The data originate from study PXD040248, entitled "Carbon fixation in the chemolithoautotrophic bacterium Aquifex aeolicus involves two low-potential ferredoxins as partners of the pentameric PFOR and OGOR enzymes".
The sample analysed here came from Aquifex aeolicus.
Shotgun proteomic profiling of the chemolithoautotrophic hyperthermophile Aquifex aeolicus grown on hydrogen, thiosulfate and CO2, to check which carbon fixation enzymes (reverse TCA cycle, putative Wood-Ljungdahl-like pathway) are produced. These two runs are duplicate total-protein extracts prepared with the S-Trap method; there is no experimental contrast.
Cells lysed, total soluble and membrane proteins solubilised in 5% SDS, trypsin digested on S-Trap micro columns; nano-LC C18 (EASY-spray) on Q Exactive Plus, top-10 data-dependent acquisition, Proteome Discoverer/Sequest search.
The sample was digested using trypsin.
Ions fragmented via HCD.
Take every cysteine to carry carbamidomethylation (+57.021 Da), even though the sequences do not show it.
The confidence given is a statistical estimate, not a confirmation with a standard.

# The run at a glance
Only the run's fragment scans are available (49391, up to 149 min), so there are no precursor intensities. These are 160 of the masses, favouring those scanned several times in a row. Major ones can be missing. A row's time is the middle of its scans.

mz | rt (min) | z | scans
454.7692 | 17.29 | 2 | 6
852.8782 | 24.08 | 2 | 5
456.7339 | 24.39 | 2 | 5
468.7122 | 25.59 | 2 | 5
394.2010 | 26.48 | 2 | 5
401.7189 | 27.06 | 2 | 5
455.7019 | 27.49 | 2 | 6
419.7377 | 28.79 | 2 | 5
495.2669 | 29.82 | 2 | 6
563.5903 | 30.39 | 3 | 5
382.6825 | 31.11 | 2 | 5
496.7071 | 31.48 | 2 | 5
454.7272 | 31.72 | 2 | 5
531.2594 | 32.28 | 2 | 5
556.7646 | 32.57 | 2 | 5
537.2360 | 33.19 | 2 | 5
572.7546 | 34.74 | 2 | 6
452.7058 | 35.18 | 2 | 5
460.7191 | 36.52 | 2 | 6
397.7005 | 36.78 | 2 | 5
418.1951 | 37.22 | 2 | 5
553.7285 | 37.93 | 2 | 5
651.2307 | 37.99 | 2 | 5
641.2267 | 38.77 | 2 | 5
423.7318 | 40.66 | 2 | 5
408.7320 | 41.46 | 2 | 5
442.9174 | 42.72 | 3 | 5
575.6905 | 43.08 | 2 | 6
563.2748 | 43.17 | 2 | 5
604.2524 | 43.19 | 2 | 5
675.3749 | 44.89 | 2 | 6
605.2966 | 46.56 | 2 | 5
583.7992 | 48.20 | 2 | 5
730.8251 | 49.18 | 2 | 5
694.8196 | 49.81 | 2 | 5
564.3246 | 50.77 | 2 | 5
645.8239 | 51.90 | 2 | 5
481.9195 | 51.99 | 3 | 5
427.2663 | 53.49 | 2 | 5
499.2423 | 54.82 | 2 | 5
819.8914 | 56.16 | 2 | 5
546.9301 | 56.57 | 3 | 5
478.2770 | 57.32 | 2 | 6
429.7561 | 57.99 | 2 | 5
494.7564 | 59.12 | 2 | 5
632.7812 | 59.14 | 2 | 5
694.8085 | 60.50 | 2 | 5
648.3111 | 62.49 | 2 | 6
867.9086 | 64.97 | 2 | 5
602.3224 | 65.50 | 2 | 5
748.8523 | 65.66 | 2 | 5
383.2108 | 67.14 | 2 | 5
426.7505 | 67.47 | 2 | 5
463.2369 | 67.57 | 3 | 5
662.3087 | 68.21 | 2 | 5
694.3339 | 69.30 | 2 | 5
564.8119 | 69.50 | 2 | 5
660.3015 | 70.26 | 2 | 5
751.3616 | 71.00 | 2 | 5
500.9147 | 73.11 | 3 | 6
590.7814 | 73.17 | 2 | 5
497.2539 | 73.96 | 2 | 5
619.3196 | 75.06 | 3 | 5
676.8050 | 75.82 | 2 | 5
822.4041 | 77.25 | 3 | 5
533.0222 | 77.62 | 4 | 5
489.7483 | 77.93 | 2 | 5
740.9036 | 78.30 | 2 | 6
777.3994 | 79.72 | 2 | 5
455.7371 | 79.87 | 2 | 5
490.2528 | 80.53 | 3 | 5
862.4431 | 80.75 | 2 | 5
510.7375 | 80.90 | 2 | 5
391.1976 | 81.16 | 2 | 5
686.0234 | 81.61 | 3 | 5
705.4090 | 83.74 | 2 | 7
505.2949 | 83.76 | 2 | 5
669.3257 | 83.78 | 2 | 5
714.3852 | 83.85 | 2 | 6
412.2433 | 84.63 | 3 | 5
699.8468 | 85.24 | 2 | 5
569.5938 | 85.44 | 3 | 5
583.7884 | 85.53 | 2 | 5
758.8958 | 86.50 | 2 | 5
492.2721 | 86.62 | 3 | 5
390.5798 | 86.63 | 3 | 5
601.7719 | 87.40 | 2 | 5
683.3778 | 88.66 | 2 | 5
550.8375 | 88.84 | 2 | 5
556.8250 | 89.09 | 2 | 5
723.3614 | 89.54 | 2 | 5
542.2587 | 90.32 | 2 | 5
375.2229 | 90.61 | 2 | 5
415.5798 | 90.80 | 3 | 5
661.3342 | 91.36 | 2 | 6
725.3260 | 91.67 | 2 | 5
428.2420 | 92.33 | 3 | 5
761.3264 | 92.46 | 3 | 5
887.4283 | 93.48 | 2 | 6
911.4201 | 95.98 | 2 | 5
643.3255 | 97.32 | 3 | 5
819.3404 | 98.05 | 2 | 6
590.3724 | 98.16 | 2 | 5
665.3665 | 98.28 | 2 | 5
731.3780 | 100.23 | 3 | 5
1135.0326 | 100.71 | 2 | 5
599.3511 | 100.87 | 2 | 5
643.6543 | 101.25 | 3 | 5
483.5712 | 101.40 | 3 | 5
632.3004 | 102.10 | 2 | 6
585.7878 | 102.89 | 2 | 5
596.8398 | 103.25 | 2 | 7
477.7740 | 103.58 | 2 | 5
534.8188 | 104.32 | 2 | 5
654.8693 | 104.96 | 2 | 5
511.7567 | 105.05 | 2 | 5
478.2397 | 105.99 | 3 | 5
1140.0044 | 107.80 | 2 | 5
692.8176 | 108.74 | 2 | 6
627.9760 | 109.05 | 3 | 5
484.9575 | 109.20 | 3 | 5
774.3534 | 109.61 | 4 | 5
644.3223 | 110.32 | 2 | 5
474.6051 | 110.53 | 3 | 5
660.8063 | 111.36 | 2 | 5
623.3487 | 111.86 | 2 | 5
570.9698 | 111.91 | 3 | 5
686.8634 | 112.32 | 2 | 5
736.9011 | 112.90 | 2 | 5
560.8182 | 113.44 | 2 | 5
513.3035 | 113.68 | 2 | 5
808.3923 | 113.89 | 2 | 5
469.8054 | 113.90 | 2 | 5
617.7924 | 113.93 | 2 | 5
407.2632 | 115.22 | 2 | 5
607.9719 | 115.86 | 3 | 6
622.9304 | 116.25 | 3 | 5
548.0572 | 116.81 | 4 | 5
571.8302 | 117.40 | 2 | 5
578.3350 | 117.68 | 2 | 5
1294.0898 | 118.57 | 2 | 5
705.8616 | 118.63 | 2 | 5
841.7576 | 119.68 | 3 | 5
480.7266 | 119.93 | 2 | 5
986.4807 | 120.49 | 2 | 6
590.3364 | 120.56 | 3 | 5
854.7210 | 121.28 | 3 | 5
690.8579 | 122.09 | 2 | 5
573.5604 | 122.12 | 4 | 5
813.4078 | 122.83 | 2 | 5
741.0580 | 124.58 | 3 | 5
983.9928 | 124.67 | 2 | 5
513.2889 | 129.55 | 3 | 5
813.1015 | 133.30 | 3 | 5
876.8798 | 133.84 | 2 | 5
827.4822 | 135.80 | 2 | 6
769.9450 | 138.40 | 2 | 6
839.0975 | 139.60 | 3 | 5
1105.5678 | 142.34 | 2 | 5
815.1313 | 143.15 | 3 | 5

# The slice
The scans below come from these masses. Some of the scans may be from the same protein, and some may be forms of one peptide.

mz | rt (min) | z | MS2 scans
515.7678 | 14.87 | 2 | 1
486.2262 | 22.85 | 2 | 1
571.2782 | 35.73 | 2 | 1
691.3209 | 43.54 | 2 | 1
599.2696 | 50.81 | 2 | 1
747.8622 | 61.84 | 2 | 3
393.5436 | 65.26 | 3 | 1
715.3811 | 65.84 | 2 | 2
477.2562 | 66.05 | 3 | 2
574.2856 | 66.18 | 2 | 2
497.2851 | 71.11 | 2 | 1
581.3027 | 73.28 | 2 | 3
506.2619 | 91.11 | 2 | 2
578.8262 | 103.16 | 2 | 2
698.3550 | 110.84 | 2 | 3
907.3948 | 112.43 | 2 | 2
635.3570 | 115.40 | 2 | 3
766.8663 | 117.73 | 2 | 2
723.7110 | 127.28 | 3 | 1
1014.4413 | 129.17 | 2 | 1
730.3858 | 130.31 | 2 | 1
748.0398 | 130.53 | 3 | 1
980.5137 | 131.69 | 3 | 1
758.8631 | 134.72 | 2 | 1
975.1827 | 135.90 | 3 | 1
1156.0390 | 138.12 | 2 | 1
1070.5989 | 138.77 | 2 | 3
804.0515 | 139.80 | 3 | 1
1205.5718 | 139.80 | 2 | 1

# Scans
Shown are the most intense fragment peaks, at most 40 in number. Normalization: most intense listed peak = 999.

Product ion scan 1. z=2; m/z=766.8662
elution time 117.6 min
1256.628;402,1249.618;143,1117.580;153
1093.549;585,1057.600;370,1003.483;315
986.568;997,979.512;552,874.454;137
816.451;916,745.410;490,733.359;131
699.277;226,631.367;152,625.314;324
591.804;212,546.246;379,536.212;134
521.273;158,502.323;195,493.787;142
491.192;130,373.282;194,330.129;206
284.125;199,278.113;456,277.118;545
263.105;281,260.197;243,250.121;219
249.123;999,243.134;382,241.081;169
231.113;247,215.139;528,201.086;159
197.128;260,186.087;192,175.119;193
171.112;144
Leading candidate: EFYNYANEELLK (secure, 99%)
Source protein: ATPase dynein-related AAA domain-containing protein (aq_2011, O67811)
Peaks accounted for: 186.087 (AN internal); 215.139 (EL-CO internal); 243.134 (EL internal); 249.123 (a2); 250.121 (YN-CO internal); 260.197 (y2); 277.118 (b2); 278.113 (YN internal); 373.282 (y3); 502.323 (y4); 536.212 (b4-H2O); 631.367 (y5); 699.277 (b5-H2O); 745.410 (y6); 816.451 (y7); 979.512 (y8); 1093.549 (y9); 1256.628 (y10)
Further peaks fit a co-eluting peptide: EEAFAPVVAVNPYK [z=2] - 330.129 (b3); 521.273 (y4); 986.568 (y9); 1057.600 (y10)

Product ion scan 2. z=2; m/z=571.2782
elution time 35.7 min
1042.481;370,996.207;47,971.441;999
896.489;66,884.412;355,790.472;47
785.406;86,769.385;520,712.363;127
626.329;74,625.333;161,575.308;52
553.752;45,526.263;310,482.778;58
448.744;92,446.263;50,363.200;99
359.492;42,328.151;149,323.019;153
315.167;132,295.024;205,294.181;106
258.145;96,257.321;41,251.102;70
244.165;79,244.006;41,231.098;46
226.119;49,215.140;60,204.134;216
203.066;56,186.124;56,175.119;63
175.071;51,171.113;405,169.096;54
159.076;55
Leading candidate: VASDGSVYTSR (secure, 99%)
Source protein: ATPase dynein-related AAA domain-containing protein (aq_2011, O67811)
Peaks accounted for: 159.076 (AS internal); 171.113 (b2); 175.071 (SD-CO internal); 175.119 (y1); 203.066 (SD internal); 258.145 (b3); 363.200 (y3); 526.263 (y4); 625.333 (y5); 712.363 (y6); 769.385 (y7); 884.412 (y8); 971.441 (y9); 1042.481 (y10)

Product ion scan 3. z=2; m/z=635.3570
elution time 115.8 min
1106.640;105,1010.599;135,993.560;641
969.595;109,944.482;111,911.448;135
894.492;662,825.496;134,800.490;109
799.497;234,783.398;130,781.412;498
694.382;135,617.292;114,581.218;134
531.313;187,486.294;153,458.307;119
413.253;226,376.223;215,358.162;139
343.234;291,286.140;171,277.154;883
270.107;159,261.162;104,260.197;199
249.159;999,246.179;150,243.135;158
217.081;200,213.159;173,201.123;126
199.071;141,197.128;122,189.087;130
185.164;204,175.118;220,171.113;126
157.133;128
Leading candidate: YLVLSYGEVVK (secure, 99%)
Source protein: ATPase dynein-related AAA domain-containing protein (aq_2011, O67811)
Peaks accounted for: 185.164 (LV-CO internal); 201.123 (LS internal); 213.159 (LV internal); 246.179 (y2); 249.159 (a2); 277.154 (b2); 286.140 (GEV internal); 376.223 (b3); 531.313 (y5); 694.382 (y6); 781.412 (y7); 894.492 (y8); 993.560 (y9); 1106.640 (y10)

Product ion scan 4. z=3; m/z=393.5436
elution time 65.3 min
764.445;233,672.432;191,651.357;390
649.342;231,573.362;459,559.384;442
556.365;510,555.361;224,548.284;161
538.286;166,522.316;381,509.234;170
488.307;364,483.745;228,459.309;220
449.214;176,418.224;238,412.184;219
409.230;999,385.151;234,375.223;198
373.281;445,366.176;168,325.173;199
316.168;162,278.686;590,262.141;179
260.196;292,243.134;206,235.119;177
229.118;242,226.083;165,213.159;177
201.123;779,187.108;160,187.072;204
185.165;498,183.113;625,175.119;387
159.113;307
Leading candidate: VEGELELPHR (secure, 99%)
Source protein: ATPase dynein-related AAA domain-containing protein (aq_2011, O67811)
Peaks accounted for: 175.119 (y1); 201.123 (a2); 229.118 (b2); 409.230 (y3); 522.316 (y4); 651.357 (y5); 764.445 (y6)

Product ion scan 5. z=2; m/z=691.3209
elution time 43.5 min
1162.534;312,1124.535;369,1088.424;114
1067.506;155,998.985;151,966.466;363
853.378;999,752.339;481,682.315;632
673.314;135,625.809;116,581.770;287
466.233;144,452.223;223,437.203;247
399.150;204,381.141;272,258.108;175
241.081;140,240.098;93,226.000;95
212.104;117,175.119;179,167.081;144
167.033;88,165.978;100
Leading candidate: QEGTITGQDYNR (secure, 99%)
Source protein: ATPase dynein-related AAA domain-containing protein (aq_2011, O67811)
Peaks accounted for: 175.119 (y1); 240.098 (b2-H2O); 241.081 (b2-NH3); 258.108 (b2); 399.150 (b4-NH3); 452.223 (y3); 682.315 (parent-H2O++); 752.339 (y6); 853.378 (y7); 966.466 (y8); 1067.506 (y9); 1124.535 (y10)

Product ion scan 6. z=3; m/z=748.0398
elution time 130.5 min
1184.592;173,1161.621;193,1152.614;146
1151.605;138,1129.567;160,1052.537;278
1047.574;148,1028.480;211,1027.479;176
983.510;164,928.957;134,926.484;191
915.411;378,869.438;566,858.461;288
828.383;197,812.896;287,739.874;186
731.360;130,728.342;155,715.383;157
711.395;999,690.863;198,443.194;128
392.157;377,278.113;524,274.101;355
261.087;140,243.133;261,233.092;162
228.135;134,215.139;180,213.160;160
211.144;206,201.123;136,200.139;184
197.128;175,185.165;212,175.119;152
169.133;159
Leading candidate: YNNILEQSEVGHFPPWVGR (secure, 99%)
Source protein: ATPase dynein-related AAA domain-containing protein (aq_2011, O67811)
Peaks accounted for: 175.119 (y1); 200.139 (NI-CO internal); 215.139 (LE-CO internal); 228.135 (NI internal); 243.133 (LE internal); 261.087 (b2-NH3); 278.113 (b2); 392.157 (b3); 711.395 (y6); 812.896 (y14++); 858.461 (y7); 869.438 (y15++); 1052.537 (y9); 1151.605 (y10); 1152.614 (y10 isotope)

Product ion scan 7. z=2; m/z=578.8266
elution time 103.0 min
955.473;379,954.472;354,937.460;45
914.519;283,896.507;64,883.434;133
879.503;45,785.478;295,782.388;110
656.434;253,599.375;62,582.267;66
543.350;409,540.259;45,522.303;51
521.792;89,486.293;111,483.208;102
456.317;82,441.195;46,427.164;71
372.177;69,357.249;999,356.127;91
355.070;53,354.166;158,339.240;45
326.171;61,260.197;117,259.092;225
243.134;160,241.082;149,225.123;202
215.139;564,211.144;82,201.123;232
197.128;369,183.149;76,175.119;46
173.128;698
Leading candidate: ELEEISVPLK (secure, 99%)
Source protein: ATPase dynein-related AAA domain-containing protein (aq_2011, O67811)
Peaks accounted for: 173.128 (IS-CO internal); 183.149 (PL-CO internal); 197.128 (VP internal); 201.123 (IS internal); 211.144 (PL internal); 215.139 (a2); 225.123 (b2-H2O); 241.082 (EE-H2O internal); 243.134 (b2); 259.092 (EE internal); 260.197 (y2); 339.240 (y3-H2O); 354.166 (b3-H2O); 357.249 (y3); 372.177 (b3); 456.317 (y4); 483.208 (b4-H2O); 543.350 (y5); 656.434 (y6); 782.388 (b7-H2O); 785.478 (y7); 896.507 (y8-H2O); 914.519 (y8)

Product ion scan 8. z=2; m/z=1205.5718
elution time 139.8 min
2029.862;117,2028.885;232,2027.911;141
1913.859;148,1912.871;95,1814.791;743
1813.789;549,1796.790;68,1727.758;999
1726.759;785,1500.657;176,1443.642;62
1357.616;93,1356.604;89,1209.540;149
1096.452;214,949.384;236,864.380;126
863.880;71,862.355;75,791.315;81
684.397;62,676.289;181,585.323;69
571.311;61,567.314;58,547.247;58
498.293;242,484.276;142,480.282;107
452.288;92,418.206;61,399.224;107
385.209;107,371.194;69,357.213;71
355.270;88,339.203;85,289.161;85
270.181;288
Leading candidate: VGLIDVSPEGSFLFSADEEENR (secure, 99%)
Source protein: ATPase dynein-related AAA domain-containing protein (aq_2011, O67811)
Peaks accounted for: 270.181 (b3); 289.161 (y2); 399.224 (GLID internal); 418.206 (y3); 480.282 (b5-H2O); 498.293 (b5); 547.247 (y4); 676.289 (y5); 684.397 (b7); 791.315 (y6); 862.355 (y7); 863.880 (y15++); 864.380 (y15++ isotope); 949.384 (y8); 1096.452 (y9); 1209.540 (y10); 1356.604 (y11); 1357.616 (y11 isotope); 1443.642 (y12); 1500.657 (y13); 1726.759 (y15); 1727.758 (y15 isotope); 1796.790 (y16-NH3); 1813.789 (y16); 1814.791 (y16 isotope); 1912.871 (y17); 1913.859 (y17 isotope); 2027.911 (y18)

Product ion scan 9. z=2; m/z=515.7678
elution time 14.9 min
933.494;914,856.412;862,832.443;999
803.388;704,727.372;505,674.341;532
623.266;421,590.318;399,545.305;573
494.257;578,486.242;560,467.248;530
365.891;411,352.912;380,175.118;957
Leading candidate: AREELQER (secure, 99%)
Source protein: ATPase dynein-related AAA domain-containing protein (aq_2011, O67811)
Peaks accounted for: 175.118 (y1); 545.305 (y4); 674.341 (y5); 727.372 (b6); 803.388 (y6); 856.412 (b7)

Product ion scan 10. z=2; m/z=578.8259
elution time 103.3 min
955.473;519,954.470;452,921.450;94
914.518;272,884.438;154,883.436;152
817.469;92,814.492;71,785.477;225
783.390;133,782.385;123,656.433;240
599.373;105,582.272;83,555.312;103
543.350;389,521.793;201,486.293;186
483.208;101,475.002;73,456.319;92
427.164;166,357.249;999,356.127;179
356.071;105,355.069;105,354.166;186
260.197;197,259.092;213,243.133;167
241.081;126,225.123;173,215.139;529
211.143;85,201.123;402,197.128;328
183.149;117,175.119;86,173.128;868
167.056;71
Same precursor as scan 7 and at about the same time. Shared peaks include scan 7's b2, y2, y3, y4, y5, y6, y7 and y8.
Leading candidate: ELEEISVPLK (secure, 99%)
Source protein: ATPase dynein-related AAA domain-containing protein (aq_2011, O67811)
Peaks accounted for: 173.128 (IS-CO internal); 183.149 (PL-CO internal); 197.128 (VP internal); 201.123 (IS internal); 211.143 (PL internal); 215.139 (a2); 225.123 (b2-H2O); 241.081 (EE-H2O internal); 243.133 (b2); 259.092 (EE internal); 260.197 (y2); 354.166 (b3-H2O); 357.249 (y3); 456.319 (y4); 483.208 (b4-H2O); 543.350 (y5); 656.433 (y6); 782.385 (b7-H2O); 785.477 (y7); 914.518 (y8)

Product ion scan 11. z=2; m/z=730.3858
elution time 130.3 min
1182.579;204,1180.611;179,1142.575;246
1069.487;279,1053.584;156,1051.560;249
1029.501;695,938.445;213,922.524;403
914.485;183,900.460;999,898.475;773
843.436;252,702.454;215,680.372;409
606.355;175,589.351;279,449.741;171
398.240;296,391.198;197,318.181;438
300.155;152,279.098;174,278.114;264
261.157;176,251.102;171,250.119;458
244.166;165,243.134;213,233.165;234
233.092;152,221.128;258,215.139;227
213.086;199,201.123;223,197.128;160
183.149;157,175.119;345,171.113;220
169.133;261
Leading candidate: LGFLEGYGYSVVR (secure, 99%)
Source protein: ATPase dynein-related AAA domain-containing protein (aq_2011, O67811)
Peaks accounted for: 171.113 (b2); 175.119 (y1); 278.114 (GYG internal); 300.155 (LEG internal); 318.181 (b3); 680.372 (y6); 843.436 (y7); 900.460 (y8); 1029.501 (y9); 1142.575 (y10)

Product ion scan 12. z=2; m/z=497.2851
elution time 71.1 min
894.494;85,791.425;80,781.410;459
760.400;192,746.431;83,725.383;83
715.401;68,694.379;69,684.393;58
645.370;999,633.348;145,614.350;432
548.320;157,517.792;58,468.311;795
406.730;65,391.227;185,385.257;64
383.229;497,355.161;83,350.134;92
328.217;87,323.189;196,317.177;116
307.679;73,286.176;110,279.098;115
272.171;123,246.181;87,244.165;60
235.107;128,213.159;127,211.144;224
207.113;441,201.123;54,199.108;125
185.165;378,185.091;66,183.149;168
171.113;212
Relative to scan 3, the neutral mass is about 276.14 Da lighter. The peaks in common include that scan's y2, y6, y7 and y8.
Leading candidate: VLSYGEVVK (favoured, 80%)
Source protein: ATPase dynein-related AAA domain-containing protein (aq_2011, O67811), if the peptide is right
Peaks accounted for: 185.165 (a2); 213.159 (b2); 246.181 (y2); 694.379 (y6); 781.410 (y7); 894.494 (y8)

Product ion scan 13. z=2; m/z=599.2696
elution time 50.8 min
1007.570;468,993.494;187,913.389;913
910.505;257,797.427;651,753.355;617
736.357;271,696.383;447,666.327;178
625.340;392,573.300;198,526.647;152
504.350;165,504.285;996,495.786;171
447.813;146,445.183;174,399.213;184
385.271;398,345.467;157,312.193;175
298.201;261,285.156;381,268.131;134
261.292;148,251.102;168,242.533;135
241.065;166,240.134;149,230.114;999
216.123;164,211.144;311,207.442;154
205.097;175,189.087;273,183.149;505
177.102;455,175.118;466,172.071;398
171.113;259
Leading candidate: NGLCSAEQYR (secure, 99%)
Source protein: ATPase dynein-related AAA domain-containing protein (aq_2011, O67811)
Peaks accounted for: 172.071 (b2); 175.118 (y1); 268.131 (b3-NH3); 285.156 (b3); 445.183 (b4); 666.327 (y5); 753.355 (y6); 913.389 (y7)

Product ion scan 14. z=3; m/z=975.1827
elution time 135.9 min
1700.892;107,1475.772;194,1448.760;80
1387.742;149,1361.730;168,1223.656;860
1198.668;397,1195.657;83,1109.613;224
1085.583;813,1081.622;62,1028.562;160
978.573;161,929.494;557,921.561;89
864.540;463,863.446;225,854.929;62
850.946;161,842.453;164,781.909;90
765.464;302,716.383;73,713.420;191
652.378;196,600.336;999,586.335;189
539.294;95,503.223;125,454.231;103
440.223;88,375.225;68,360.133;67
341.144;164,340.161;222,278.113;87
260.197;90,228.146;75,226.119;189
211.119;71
Leading candidate: ARPDVILVGGMNPQNYLGVSELPQDIK (secure, 99%)
Source protein: ATPase dynein-related AAA domain-containing protein (aq_2011, O67811)
Peaks accounted for: 211.119 (b2-NH3); 226.119 (PQ internal); 228.146 (b2); 260.197 (y2); 278.113 (NY internal); 340.161 (NPQ internal); 341.144 (PQD internal); 360.133 (GGMN internal); 375.225 (y3); 440.223 (b4); 454.231 (LPQD internal); 503.223 (PQNY internal); 539.294 (b5); 600.336 (y5); 652.378 (b6); 713.420 (y6); 765.464 (b7); 781.909 (b15++); 850.946 (y15++); 854.929 (b16-NH3++); 863.446 (b16++); 929.494 (y8); 978.573 (b10); 1028.562 (y9); 1081.622 (a11); 1085.583 (y10); 1109.613 (b11); 1195.657 (a12); 1198.668 (y11); 1223.656 (b12); 1361.730 (y12); 1448.760 (b14); 1475.772 (y13); 1700.892 (y15)

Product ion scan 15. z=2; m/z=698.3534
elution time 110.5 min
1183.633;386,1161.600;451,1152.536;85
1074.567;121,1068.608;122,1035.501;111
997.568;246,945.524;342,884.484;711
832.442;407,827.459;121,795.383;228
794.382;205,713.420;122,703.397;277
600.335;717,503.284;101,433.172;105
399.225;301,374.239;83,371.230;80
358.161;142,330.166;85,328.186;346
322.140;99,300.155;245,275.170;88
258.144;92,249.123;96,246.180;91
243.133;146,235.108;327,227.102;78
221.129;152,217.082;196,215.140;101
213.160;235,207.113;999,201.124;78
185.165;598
Leading candidate: SFSELESLQEVK (secure, 98%)
Source protein: ATPase dynein-related AAA domain-containing protein (aq_2011, O67811)
Peaks accounted for: 207.113 (a2); 235.108 (b2); 246.180 (y2); 322.140 (b3); 330.166 (SEL internal); 433.172 (b4-H2O); 503.284 (y4); 703.397 (y6); 832.442 (y7); 945.524 (y8); 1074.567 (y9); 1161.600 (y10)
Further peaks fit a co-eluting peptide: VIDALGNLPEVQK [z=2] - 213.160 (b2); 275.170 (y2); 328.186 (b3); 374.239 (y3); 399.225 (b4); 600.335 (y5); 713.420 (y6); 827.459 (y7); 884.484 (y8); 997.568 (y9); 1068.608 (y10); 1183.633 (y11)

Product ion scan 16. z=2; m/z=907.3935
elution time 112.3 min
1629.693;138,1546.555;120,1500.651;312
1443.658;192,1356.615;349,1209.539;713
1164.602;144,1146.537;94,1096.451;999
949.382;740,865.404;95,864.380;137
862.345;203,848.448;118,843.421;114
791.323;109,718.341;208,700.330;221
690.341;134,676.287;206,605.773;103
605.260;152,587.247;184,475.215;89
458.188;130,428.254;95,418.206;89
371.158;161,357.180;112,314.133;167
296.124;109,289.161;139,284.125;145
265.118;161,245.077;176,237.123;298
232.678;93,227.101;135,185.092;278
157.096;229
Relative to scan 8, this peptide measures about 596.36 Da lighter. The peaks in common include that scan's y6, y7, y8, y9, y10, y11, y12 and y13.
Leading candidate: SPEGSFLFSADEEENR (secure, 99%)
Source protein: ATPase dynein-related AAA domain-containing protein (aq_2011, O67811)
Peaks accounted for: 157.096 (a2); 185.092 (b2); 227.101 (PE internal); 245.077 (DE internal); 284.125 (PEG internal); 289.161 (y2); 296.124 (b3-H2O); 314.133 (b3); 371.158 (b4); 418.206 (y3); 458.188 (b5); 587.247 (b6-H2O); 605.260 (b6); 676.287 (y5); 690.341 (a7); 700.330 (b7-H2O); 718.341 (b7); 791.323 (y6); 862.345 (y7); 865.404 (b8); 949.382 (y8); 1096.451 (y9); 1209.539 (y10); 1356.615 (y11); 1443.658 (y12); 1500.651 (y13); 1629.693 (y14)

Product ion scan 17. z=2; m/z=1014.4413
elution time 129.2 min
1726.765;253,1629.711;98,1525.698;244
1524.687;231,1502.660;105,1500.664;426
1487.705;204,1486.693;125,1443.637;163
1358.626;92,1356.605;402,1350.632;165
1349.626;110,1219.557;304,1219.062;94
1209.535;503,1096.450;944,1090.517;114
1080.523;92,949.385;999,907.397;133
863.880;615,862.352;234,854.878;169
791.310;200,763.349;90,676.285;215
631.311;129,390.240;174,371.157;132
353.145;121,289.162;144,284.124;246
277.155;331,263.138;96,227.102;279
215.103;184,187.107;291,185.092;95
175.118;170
Against scan 16, this peptide measures about 214.10 Da heavier. Recurring here: that scan's y7, y8, y9, y10, y11, y12, y13 and y14.
Leading candidate: DVSPEGSFLFSADEEENR (secure, 99%)
Source protein: ATPase dynein-related AAA domain-containing protein (aq_2011, O67811)
Peaks accounted for: 175.118 (y1); 185.092 (SP internal); 187.107 (a2); 215.103 (b2); 227.102 (PE internal); 284.124 (b3-H2O); 289.162 (y2); 371.157 (SPEG internal); 631.311 (PEGSFL internal); 676.285 (y5); 791.310 (y6); 854.878 (y15-H2O++); 862.352 (y7); 863.880 (y15++); 907.397 (y16++); 949.385 (y8); 1096.450 (y9); 1209.535 (y10); 1219.557 (b12-H2O); 1356.605 (y11); 1443.637 (y12); 1500.664 (y13); 1629.711 (y14); 1726.765 (y15)

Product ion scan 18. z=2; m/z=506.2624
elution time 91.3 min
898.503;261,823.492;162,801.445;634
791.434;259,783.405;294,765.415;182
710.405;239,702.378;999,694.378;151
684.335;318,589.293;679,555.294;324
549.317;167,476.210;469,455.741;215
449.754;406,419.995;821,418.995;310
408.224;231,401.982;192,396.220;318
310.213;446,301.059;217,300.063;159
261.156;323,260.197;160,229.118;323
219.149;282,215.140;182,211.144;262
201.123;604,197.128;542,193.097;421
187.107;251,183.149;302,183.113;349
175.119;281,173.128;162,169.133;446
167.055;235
Leading candidate: EVVEFFNK (secure, 99%)
Source protein: ATPase dynein-related AAA domain-containing protein (aq_2011, O67811)
Peaks accounted for: 201.123 (a2); 229.118 (b2); 261.156 (y2); 408.224 (y3); 555.294 (y4); 684.335 (y5); 783.405 (y6)

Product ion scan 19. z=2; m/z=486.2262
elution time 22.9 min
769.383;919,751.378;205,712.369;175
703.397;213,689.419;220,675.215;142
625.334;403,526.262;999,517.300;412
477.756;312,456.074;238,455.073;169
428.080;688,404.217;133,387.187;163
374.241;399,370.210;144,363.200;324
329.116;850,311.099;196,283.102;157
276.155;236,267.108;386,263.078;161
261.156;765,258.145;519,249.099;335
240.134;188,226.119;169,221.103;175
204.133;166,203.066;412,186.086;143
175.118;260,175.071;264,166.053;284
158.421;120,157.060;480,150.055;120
Against scan 2, the neutral mass is about 170.10 Da lighter. Recurring here: that scan's y1, y3, y4, y5, y6 and y7.
Leading candidate: SDGSVYTSR (secure, 99%)
Source protein: ATPase dynein-related AAA domain-containing protein (aq_2011, O67811)
Peaks accounted for: 175.071 (a2); 175.118 (y1); 203.066 (b2); 329.116 (b4-H2O); 363.200 (y3); 526.262 (y4); 625.334 (y5); 712.369 (y6); 751.378 (y7-H2O); 769.383 (y7)

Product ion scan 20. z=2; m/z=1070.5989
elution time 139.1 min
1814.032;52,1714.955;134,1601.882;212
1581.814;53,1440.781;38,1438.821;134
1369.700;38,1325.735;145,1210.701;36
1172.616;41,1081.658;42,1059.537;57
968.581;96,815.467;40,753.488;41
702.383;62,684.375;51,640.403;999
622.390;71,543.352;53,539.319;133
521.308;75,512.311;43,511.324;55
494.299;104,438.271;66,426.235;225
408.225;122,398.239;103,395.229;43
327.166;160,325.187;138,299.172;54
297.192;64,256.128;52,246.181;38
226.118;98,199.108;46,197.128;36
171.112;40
Leading candidate: TPGAVIYLDEINTLPPSLVK (secure, 99%)
Source protein: ATPase dynein-related AAA domain-containing protein (aq_2011, O67811)
Peaks accounted for: 171.112 (a2); 199.108 (b2); 226.118 (PGA internal); 246.181 (y2); 256.128 (b3); 299.172 (a4); 325.187 (PGAV internal); 327.166 (b4); 395.229 (LPPS internal); 398.239 (a5); 408.225 (b5-H2O); 426.235 (b5); 438.271 (PGAVI internal); 494.299 (PPSLV internal); 511.324 (a6); 521.308 (b6-H2O); 539.319 (b6); 543.352 (y5); 622.390 (y6-H2O); 640.403 (y6); 684.375 (b7-H2O); 702.383 (b7); 753.488 (y7); 815.467 (b8); 968.581 (y9); 1059.537 (b10); 1081.658 (y10); 1172.616 (b11); 1210.701 (y11); 1325.735 (y12); 1369.700 (b13-H2O); 1438.821 (y13); 1601.882 (y14); 1714.955 (y15); 1814.032 (y16)

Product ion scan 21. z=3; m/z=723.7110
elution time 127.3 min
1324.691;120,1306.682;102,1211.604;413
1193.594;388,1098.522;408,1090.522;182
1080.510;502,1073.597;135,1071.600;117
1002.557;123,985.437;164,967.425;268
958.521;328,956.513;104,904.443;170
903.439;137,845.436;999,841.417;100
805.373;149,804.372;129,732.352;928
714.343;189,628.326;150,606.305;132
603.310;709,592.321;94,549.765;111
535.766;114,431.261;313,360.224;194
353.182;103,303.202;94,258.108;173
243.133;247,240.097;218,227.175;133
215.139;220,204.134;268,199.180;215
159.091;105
Leading candidate: EQLQYHEGILILEGDAGVGK (secure, 99%)
Source protein: ATPase dynein-related AAA domain-containing protein (aq_2011, O67811)
Peaks accounted for: 199.180 (IL-CO internal); 204.134 (y2); 215.139 (LE-CO internal); 227.175 (IL internal); 240.097 (b2-H2O); 243.133 (LE internal); 258.108 (b2); 303.202 (y3); 353.182 (b3-H2O); 360.224 (y4); 431.261 (y5); 549.765 (b9++); 603.310 (y7); 606.305 (b10++); 714.343 (y8-H2O); 732.352 (y8); 845.436 (y9); 956.513 (y18++); 958.521 (y10); 967.425 (b8-H2O); 985.437 (b8); 1071.600 (y11); 1080.510 (b9-H2O); 1098.522 (b9); 1193.594 (b10-H2O); 1211.604 (b10); 1306.682 (b11-H2O); 1324.691 (b11)

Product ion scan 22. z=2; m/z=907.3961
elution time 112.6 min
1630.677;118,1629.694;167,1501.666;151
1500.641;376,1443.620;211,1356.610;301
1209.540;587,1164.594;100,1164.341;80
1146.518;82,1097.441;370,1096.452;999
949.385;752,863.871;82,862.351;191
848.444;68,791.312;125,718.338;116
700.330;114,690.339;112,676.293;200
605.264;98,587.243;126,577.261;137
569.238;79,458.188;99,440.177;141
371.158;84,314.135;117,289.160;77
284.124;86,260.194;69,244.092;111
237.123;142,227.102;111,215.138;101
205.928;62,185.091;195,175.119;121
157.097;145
Same precursor as scan 16 and at about the same time. Shared peaks include that scan's y6, y7, y8, y9, y10, y11, y13 and y14.
Leading candidate: SPEGSFLFSADEEENR (secure, 99%)
Source protein: ATPase dynein-related AAA domain-containing protein (aq_2011, O67811)
Peaks accounted for: 157.097 (a2); 175.119 (y1); 185.091 (b2); 227.102 (PE internal); 244.092 (EN internal); 284.124 (PEG internal); 289.160 (y2); 314.135 (b3); 371.158 (b4); 440.177 (b5-H2O); 458.188 (b5); 577.261 (a6); 587.243 (b6-H2O); 605.264 (b6); 676.293 (y5); 690.339 (a7); 700.330 (b7-H2O); 718.338 (b7); 791.312 (y6); 862.351 (y7); 863.871 (y15++); 949.385 (y8); 1096.452 (y9); 1209.540 (y10); 1356.610 (y11); 1443.620 (y12); 1500.641 (y13); 1629.694 (y14)

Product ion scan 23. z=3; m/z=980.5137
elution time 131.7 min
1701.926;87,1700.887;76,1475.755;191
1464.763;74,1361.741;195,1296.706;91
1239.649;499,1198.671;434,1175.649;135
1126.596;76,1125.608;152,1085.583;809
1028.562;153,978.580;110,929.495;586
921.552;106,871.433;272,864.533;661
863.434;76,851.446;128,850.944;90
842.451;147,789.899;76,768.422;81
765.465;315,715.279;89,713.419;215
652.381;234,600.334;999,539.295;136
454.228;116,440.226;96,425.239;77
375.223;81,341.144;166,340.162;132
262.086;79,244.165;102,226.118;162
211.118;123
Compared with scan 14, the neutral mass is about 15.99 Da heavier. Recurring here: scan 14's y6, y8, y9, y10, y11, y12, y15 and y15++. Moved by the same mass, divided by the ion's charge: scan 14's b11 to 1125.608, b12 to 1239.649, b14 to 1464.763, b15++ to 789.899, b16++ to 871.433.
Leading candidate: ARPDVILVGGM[+15.9949]NPQNYLGVSELPQDIK (secure, 99%)
Source protein: ATPase dynein-related AAA domain-containing protein (aq_2011, O67811)
Peaks accounted for: 211.118 (b2-NH3); 226.118 (PQ internal); 262.086 (M[+15.9949]N internal); 340.162 (NPQ internal); 341.144 (PQD internal); 375.223 (y3); 425.239 (PDVI internal); 440.226 (b4); 454.228 (LPQD internal); 539.295 (b5); 600.334 (y5); 652.381 (b6); 713.419 (y6); 765.465 (b7); 789.899 (b15++); 850.944 (y15++); 851.446 (y15++ isotope); 864.533 (b8); 871.433 (b16++); 921.552 (b9); 929.495 (y8); 978.580 (b10); 1028.562 (y9); 1085.583 (y10); 1125.608 (b11); 1175.649 (b12-CH4SO); 1198.671 (y11); 1239.649 (b12); 1361.741 (y12); 1464.763 (b14); 1700.887 (y15)

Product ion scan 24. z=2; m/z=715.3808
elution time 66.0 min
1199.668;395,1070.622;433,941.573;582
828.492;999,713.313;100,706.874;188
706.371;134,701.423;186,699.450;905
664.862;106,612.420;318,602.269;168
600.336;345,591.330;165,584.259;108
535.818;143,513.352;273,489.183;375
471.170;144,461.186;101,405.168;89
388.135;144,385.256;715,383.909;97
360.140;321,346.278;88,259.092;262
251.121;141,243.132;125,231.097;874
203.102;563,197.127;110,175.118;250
Leading candidate: TEEELESVKPLR (secure, 99%)
Source protein: ATPase dynein-related AAA domain-containing protein (aq_2011, O67811)
Peaks accounted for: 175.118 (y1); 203.102 (a2); 231.097 (b2); 243.132 (EL internal); 259.092 (EE internal); 360.140 (b3); 385.256 (y3); 388.135 (EEE internal); 461.186 (a4); 471.170 (b4-H2O); 489.183 (b4); 513.352 (y4); 535.818 (y9++); 584.259 (b5-H2O); 591.330 (y10-H2O++); 600.336 (y10++); 602.269 (b5); 612.420 (y5); 664.862 (y11++); 699.450 (y6); 706.371 (parent-H2O++); 706.874 (parent-NH3++); 828.492 (y7); 941.573 (y8); 1070.622 (y9); 1199.668 (y10)

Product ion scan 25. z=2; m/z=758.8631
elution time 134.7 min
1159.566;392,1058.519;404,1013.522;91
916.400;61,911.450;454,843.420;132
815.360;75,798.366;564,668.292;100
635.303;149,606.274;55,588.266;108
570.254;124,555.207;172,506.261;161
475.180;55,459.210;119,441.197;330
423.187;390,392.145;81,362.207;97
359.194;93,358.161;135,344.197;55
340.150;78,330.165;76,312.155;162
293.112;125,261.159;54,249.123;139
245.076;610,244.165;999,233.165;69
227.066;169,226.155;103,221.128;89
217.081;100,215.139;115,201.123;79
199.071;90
Leading candidate: EDITFIYEFDPK (secure, 99%)
Source protein: ATPase dynein-related AAA domain-containing protein (aq_2011, O67811)
Peaks accounted for: 215.139 (IT internal); 217.081 (a2); 221.128 (TF-CO internal); 226.155 (y2-H2O); 227.066 (b2-H2O); 233.165 (FI-CO internal); 244.165 (y2); 245.076 (b2); 249.123 (TF internal); 261.159 (FI internal); 293.112 (YE internal); 330.165 (a3); 340.150 (b3-H2O); 344.197 (ITF-H2O internal); 358.161 (b3); 359.194 (y3); 362.207 (ITF internal); 392.145 (EFD internal); 441.197 (b4-H2O); 459.210 (b4); 506.261 (y4); 555.207 (YEFD internal); 588.266 (b5-H2O); 606.274 (b5); 635.303 (y5); 798.366 (y6); 911.450 (y7); 1058.519 (y8); 1159.566 (y9)

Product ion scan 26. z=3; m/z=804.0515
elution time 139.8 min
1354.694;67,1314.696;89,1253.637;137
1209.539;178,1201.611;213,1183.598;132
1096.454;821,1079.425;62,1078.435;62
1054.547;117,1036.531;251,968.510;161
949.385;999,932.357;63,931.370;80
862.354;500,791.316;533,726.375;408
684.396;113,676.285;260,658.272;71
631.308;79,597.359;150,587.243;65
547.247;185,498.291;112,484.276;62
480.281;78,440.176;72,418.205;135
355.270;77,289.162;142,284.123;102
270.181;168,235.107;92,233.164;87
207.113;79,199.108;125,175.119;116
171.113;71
The same neutral mass as scan 8, at another charge and at about the same time. The peaks in common include scan 8's y3, y4, y5, y6, y7, y8, y9 and y10.
Leading candidate: VGLIDVSPEGSFLFSADEEENR (secure, 99%)
Source protein: ATPase dynein-related AAA domain-containing protein (aq_2011, O67811)
Peaks accounted for: 171.113 (GL internal); 175.119 (y1); 207.113 (SF-CO internal); 235.107 (SF internal); 270.181 (b3); 284.123 (PEG internal); 289.162 (y2); 418.205 (y3); 480.281 (b5-H2O); 498.291 (b5); 547.247 (y4); 597.359 (b6); 631.308 (PEGSFL internal); 658.272 (y5-H2O); 676.285 (y5); 684.396 (b7); 791.316 (y6); 862.354 (y7); 931.370 (y8-H2O); 932.357 (y8-NH3); 949.385 (y8); 1036.531 (b11-H2O); 1054.547 (b11); 1078.435 (y9-H2O); 1079.425 (y9-NH3); 1096.454 (y9); 1183.598 (b12-H2O); 1201.611 (b12); 1209.539 (y10); 1314.696 (b13)

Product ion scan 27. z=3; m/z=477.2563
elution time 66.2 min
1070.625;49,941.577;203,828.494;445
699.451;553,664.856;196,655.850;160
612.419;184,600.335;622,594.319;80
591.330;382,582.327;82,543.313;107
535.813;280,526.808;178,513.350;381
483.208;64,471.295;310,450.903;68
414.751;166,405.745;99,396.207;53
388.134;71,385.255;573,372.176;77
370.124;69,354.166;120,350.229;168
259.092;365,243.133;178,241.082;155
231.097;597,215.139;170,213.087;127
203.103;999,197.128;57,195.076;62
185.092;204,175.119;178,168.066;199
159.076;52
The same neutral mass as scan 24, in a different charge state and at about the same time. Recurring here: scan 24's y5, y6, y7, y8, y9, y9++, y10++ and y11++.
Leading candidate: TEEELESVKPLR (secure, 99%)
Source protein: ATPase dynein-related AAA domain-containing protein (aq_2011, O67811)
Peaks accounted for: 175.119 (y1); 203.103 (a2); 213.087 (b2-H2O); 215.139 (EL-CO internal); 231.097 (b2); 241.082 (EE-H2O internal); 243.133 (EL internal); 259.092 (EE internal); 350.229 (y6++); 354.166 (EEL-H2O internal); 370.124 (EEE-H2O internal); 372.176 (EEL internal); 385.255 (y3); 388.134 (EEE internal); 405.745 (y7-H2O++); 414.751 (y7++); 471.295 (y8++); 513.350 (y4); 526.808 (y9-H2O++); 535.813 (y9++); 591.330 (y10-H2O++); 600.335 (y10++); 612.419 (y5); 655.850 (y11-H2O++); 664.856 (y11++); 699.451 (y6); 828.494 (y7); 941.577 (y8); 1070.625 (y9)

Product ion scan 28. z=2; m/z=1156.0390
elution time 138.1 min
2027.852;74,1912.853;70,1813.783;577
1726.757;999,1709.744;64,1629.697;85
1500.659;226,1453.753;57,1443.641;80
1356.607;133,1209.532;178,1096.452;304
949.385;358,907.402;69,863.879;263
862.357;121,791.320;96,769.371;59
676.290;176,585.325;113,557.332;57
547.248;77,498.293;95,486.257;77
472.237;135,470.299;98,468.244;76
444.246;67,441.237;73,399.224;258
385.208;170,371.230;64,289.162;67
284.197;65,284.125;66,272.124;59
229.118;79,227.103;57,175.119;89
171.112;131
Against scan 8, this peptide measures about 99.07 Da lighter. The peaks in common include scan 8's y10, y11, y12, y13, y15, y15++, y16 and y17. Moved by the same mass: that scan's b3 to 171.112 (b2 here), b5 to 399.224 (b4 here), b7 to 585.325 (b6 here).
Leading candidate: GLIDVSPEGSFLFSADEEENR (secure, 99%)
Source protein: ATPase dynein-related AAA domain-containing protein (aq_2011, O67811)
Peaks accounted for: 171.112 (b2); 175.119 (y1); 227.103 (PE internal); 229.118 (ID internal); 284.125 (PEG internal); 284.197 (b3); 289.162 (y2); 371.230 (a4); 399.224 (b4); 470.299 (a5); 498.293 (b5); 547.248 (y4); 557.332 (a6); 585.325 (b6); 676.290 (y5); 791.320 (y6); 862.357 (y7); 863.879 (y15++); 907.402 (y16++); 949.385 (y8); 1096.452 (y9); 1209.532 (y10); 1356.607 (y11); 1443.641 (y12); 1500.659 (y13); 1629.697 (y14); 1709.744 (y15-NH3); 1726.757 (y15); 1813.783 (y16); 1912.853 (y17)

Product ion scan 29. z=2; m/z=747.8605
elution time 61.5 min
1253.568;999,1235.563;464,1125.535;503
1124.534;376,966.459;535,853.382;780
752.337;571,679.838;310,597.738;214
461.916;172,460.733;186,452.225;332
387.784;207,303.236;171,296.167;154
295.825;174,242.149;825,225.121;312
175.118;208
Compared with scan 5, this peptide measures about 113.08 Da heavier. Recurring here: that scan's y1, y3, y6, y7, y8 and y10.
Leading candidate: LQEGTITGQDYNR (secure, 99%)
Source protein: ATPase dynein-related AAA domain-containing protein (aq_2011, O67811)
Peaks accounted for: 175.118 (y1); 225.121 (b2-NH3); 242.149 (b2); 452.225 (y3); 752.337 (y6); 853.382 (y7); 966.459 (y8); 1124.534 (y10); 1125.535 (y10 isotope); 1235.563 (y11-H2O); 1253.568 (y11)

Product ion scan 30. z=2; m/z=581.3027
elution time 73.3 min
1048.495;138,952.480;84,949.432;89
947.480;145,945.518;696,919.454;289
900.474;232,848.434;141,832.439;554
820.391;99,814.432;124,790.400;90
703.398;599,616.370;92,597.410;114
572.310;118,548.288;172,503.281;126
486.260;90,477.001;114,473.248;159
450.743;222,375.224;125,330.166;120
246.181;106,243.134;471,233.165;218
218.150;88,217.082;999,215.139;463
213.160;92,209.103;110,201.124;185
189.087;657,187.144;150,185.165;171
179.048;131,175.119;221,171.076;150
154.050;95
Against scan 15, this peptide measures about 234.10 Da lighter. Recurring here: scan 15's y2, y4, y6, y7 and y8.
Leading candidate: SELESLQEVK (secure, 99%)
Source protein: ATPase dynein-related AAA domain-containing protein (aq_2011, O67811)
Peaks accounted for: 189.087 (a2); 201.124 (SL internal); 215.139 (EL-CO internal); 217.082 (b2); 243.134 (EL internal); 246.181 (y2); 330.166 (b3); 375.224 (y3); 486.260 (y4-NH3); 503.281 (y4); 616.370 (y5); 703.398 (y6); 814.432 (y7-H2O); 832.439 (y7); 945.518 (y8)

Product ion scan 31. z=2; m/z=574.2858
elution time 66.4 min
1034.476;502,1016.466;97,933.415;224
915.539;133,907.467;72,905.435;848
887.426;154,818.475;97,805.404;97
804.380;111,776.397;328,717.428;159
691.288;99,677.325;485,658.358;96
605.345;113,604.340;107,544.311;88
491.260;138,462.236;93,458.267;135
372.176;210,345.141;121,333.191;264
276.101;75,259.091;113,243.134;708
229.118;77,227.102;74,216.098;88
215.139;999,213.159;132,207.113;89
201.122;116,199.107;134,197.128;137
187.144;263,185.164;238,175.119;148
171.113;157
Leading candidate: IEEVSQEWK (secure, 99%)
Source protein: ATPase dynein-related AAA domain-containing protein (aq_2011, O67811)
Peaks accounted for: 201.122 (EV-CO internal); 215.139 (a2); 216.098 (SQ internal); 229.118 (EV internal); 243.134 (b2); 259.091 (EE internal); 333.191 (y2); 345.141 (SQE internal); 372.176 (b3); 462.236 (y3); 677.325 (y5); 776.397 (y6); 887.426 (y7-H2O); 905.435 (y7); 1016.466 (y8-H2O); 1034.476 (y8)

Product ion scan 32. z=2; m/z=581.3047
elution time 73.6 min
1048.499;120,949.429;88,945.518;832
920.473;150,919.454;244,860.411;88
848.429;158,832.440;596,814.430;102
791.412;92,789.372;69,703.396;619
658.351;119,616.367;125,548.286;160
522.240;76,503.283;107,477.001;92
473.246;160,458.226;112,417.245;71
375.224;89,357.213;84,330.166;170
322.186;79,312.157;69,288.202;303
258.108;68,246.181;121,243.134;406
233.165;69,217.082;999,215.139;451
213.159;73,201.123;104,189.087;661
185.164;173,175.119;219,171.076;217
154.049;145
The same precursor as scan 30 and at about the same time. Shared peaks include scan 30's b3, y2, y3, y4, y5, y6, y7 and y8.
Leading candidate: SELESLQEVK (secure, 99%)
Source protein: ATPase dynein-related AAA domain-containing protein (aq_2011, O67811)
Peaks accounted for: 189.087 (a2); 201.123 (SL internal); 215.139 (EL-CO internal); 217.082 (b2); 243.134 (EL internal); 246.181 (y2); 258.108 (QE internal); 312.157 (b3-H2O); 330.166 (b3); 357.213 (y3-H2O); 375.224 (y3); 458.226 (ESLQ internal); 503.283 (y4); 616.367 (y5); 703.396 (y6); 814.430 (y7-H2O); 832.440 (y7); 945.518 (y8)

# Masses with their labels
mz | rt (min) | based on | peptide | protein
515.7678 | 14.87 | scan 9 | AREELQER | ATPase dynein-related AAA domain-containing protein (O67811)
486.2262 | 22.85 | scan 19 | SDGSVYTSR | ATPase dynein-related AAA domain-containing protein (O67811)
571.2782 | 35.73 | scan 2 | VASDGSVYTSR | ATPase dynein-related AAA domain-containing protein (O67811)
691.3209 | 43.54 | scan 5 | QEGTITGQDYNR | ATPase dynein-related AAA domain-containing protein (O67811)
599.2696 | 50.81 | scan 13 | NGLCSAEQYR | ATPase dynein-related AAA domain-containing protein (O67811)
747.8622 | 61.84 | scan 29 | LQEGTITGQDYNR | ATPase dynein-related AAA domain-containing protein (O67811)
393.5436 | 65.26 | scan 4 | VEGELELPHR | ATPase dynein-related AAA domain-containing protein (O67811)
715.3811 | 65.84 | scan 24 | TEEELESVKPLR | ATPase dynein-related AAA domain-containing protein (O67811)
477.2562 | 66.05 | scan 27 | TEEELESVKPLR | ATPase dynein-related AAA domain-containing protein (O67811)
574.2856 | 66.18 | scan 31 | IEEVSQEWK | ATPase dynein-related AAA domain-containing protein (O67811)
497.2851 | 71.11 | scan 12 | VLSYGEVVK (uncertain) | ATPase dynein-related AAA domain-containing protein (O67811), if the peptide is right
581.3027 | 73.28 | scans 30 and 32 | SELESLQEVK | ATPase dynein-related AAA domain-containing protein (O67811)
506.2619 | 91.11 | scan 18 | EVVEFFNK | ATPase dynein-related AAA domain-containing protein (O67811)
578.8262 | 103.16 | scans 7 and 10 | ELEEISVPLK | ATPase dynein-related AAA domain-containing protein (O67811)
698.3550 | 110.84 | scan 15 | SFSELESLQEVK | ATPase dynein-related AAA domain-containing protein (O67811)
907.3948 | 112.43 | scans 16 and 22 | SPEGSFLFSADEEENR | ATPase dynein-related AAA domain-containing protein (O67811)
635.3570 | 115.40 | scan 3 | YLVLSYGEVVK | ATPase dynein-related AAA domain-containing protein (O67811)
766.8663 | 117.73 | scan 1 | EFYNYANEELLK | ATPase dynein-related AAA domain-containing protein (O67811)
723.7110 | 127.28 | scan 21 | EQLQYHEGILILEGDAGVGK | ATPase dynein-related AAA domain-containing protein (O67811)
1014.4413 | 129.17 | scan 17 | DVSPEGSFLFSADEEENR | ATPase dynein-related AAA domain-containing protein (O67811)
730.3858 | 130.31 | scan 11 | LGFLEGYGYSVVR | ATPase dynein-related AAA domain-containing protein (O67811)
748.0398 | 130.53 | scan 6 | YNNILEQSEVGHFPPWVGR | ATPase dynein-related AAA domain-containing protein (O67811)
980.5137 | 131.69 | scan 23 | ARPDVILVGGM[+15.9949]NPQNYLGVSELPQDIK | ATPase dynein-related AAA domain-containing protein (O67811)
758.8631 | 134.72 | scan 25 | EDITFIYEFDPK | ATPase dynein-related AAA domain-containing protein (O67811)
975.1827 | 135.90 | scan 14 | ARPDVILVGGMNPQNYLGVSELPQDIK | ATPase dynein-related AAA domain-containing protein (O67811)
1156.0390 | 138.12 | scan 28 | GLIDVSPEGSFLFSADEEENR | ATPase dynein-related AAA domain-containing protein (O67811)
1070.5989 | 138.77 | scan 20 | TPGAVIYLDEINTLPPSLVK | ATPase dynein-related AAA domain-containing protein (O67811)
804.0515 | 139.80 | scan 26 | VGLIDVSPEGSFLFSADEEENR | ATPase dynein-related AAA domain-containing protein (O67811)
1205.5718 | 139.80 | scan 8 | VGLIDVSPEGSFLFSADEEENR | ATPase dynein-related AAA domain-containing protein (O67811)

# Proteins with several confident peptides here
- Scans 1, 2, 3, 4, 5, 6, 7, 8, 9, 10, 11, 13, 14, 15, 16, 17, 18, 19, 20, 21, 22, 23, 24, 25, 26, 27, 28, 29, 30, 31 and 32: 25 peptides of ATPase dynein-related AAA domain-containing protein (aq_2011, O67811). These scans cover residues 249-280, 292-315, 367-388, 397-404, 417-429, 434-442, 451-458, 478-489, 501-512, 587-605, 611-620, 646-665, 692-703, 719-738 and 749-786 of its 938 residues. Scan 12 may belong here too.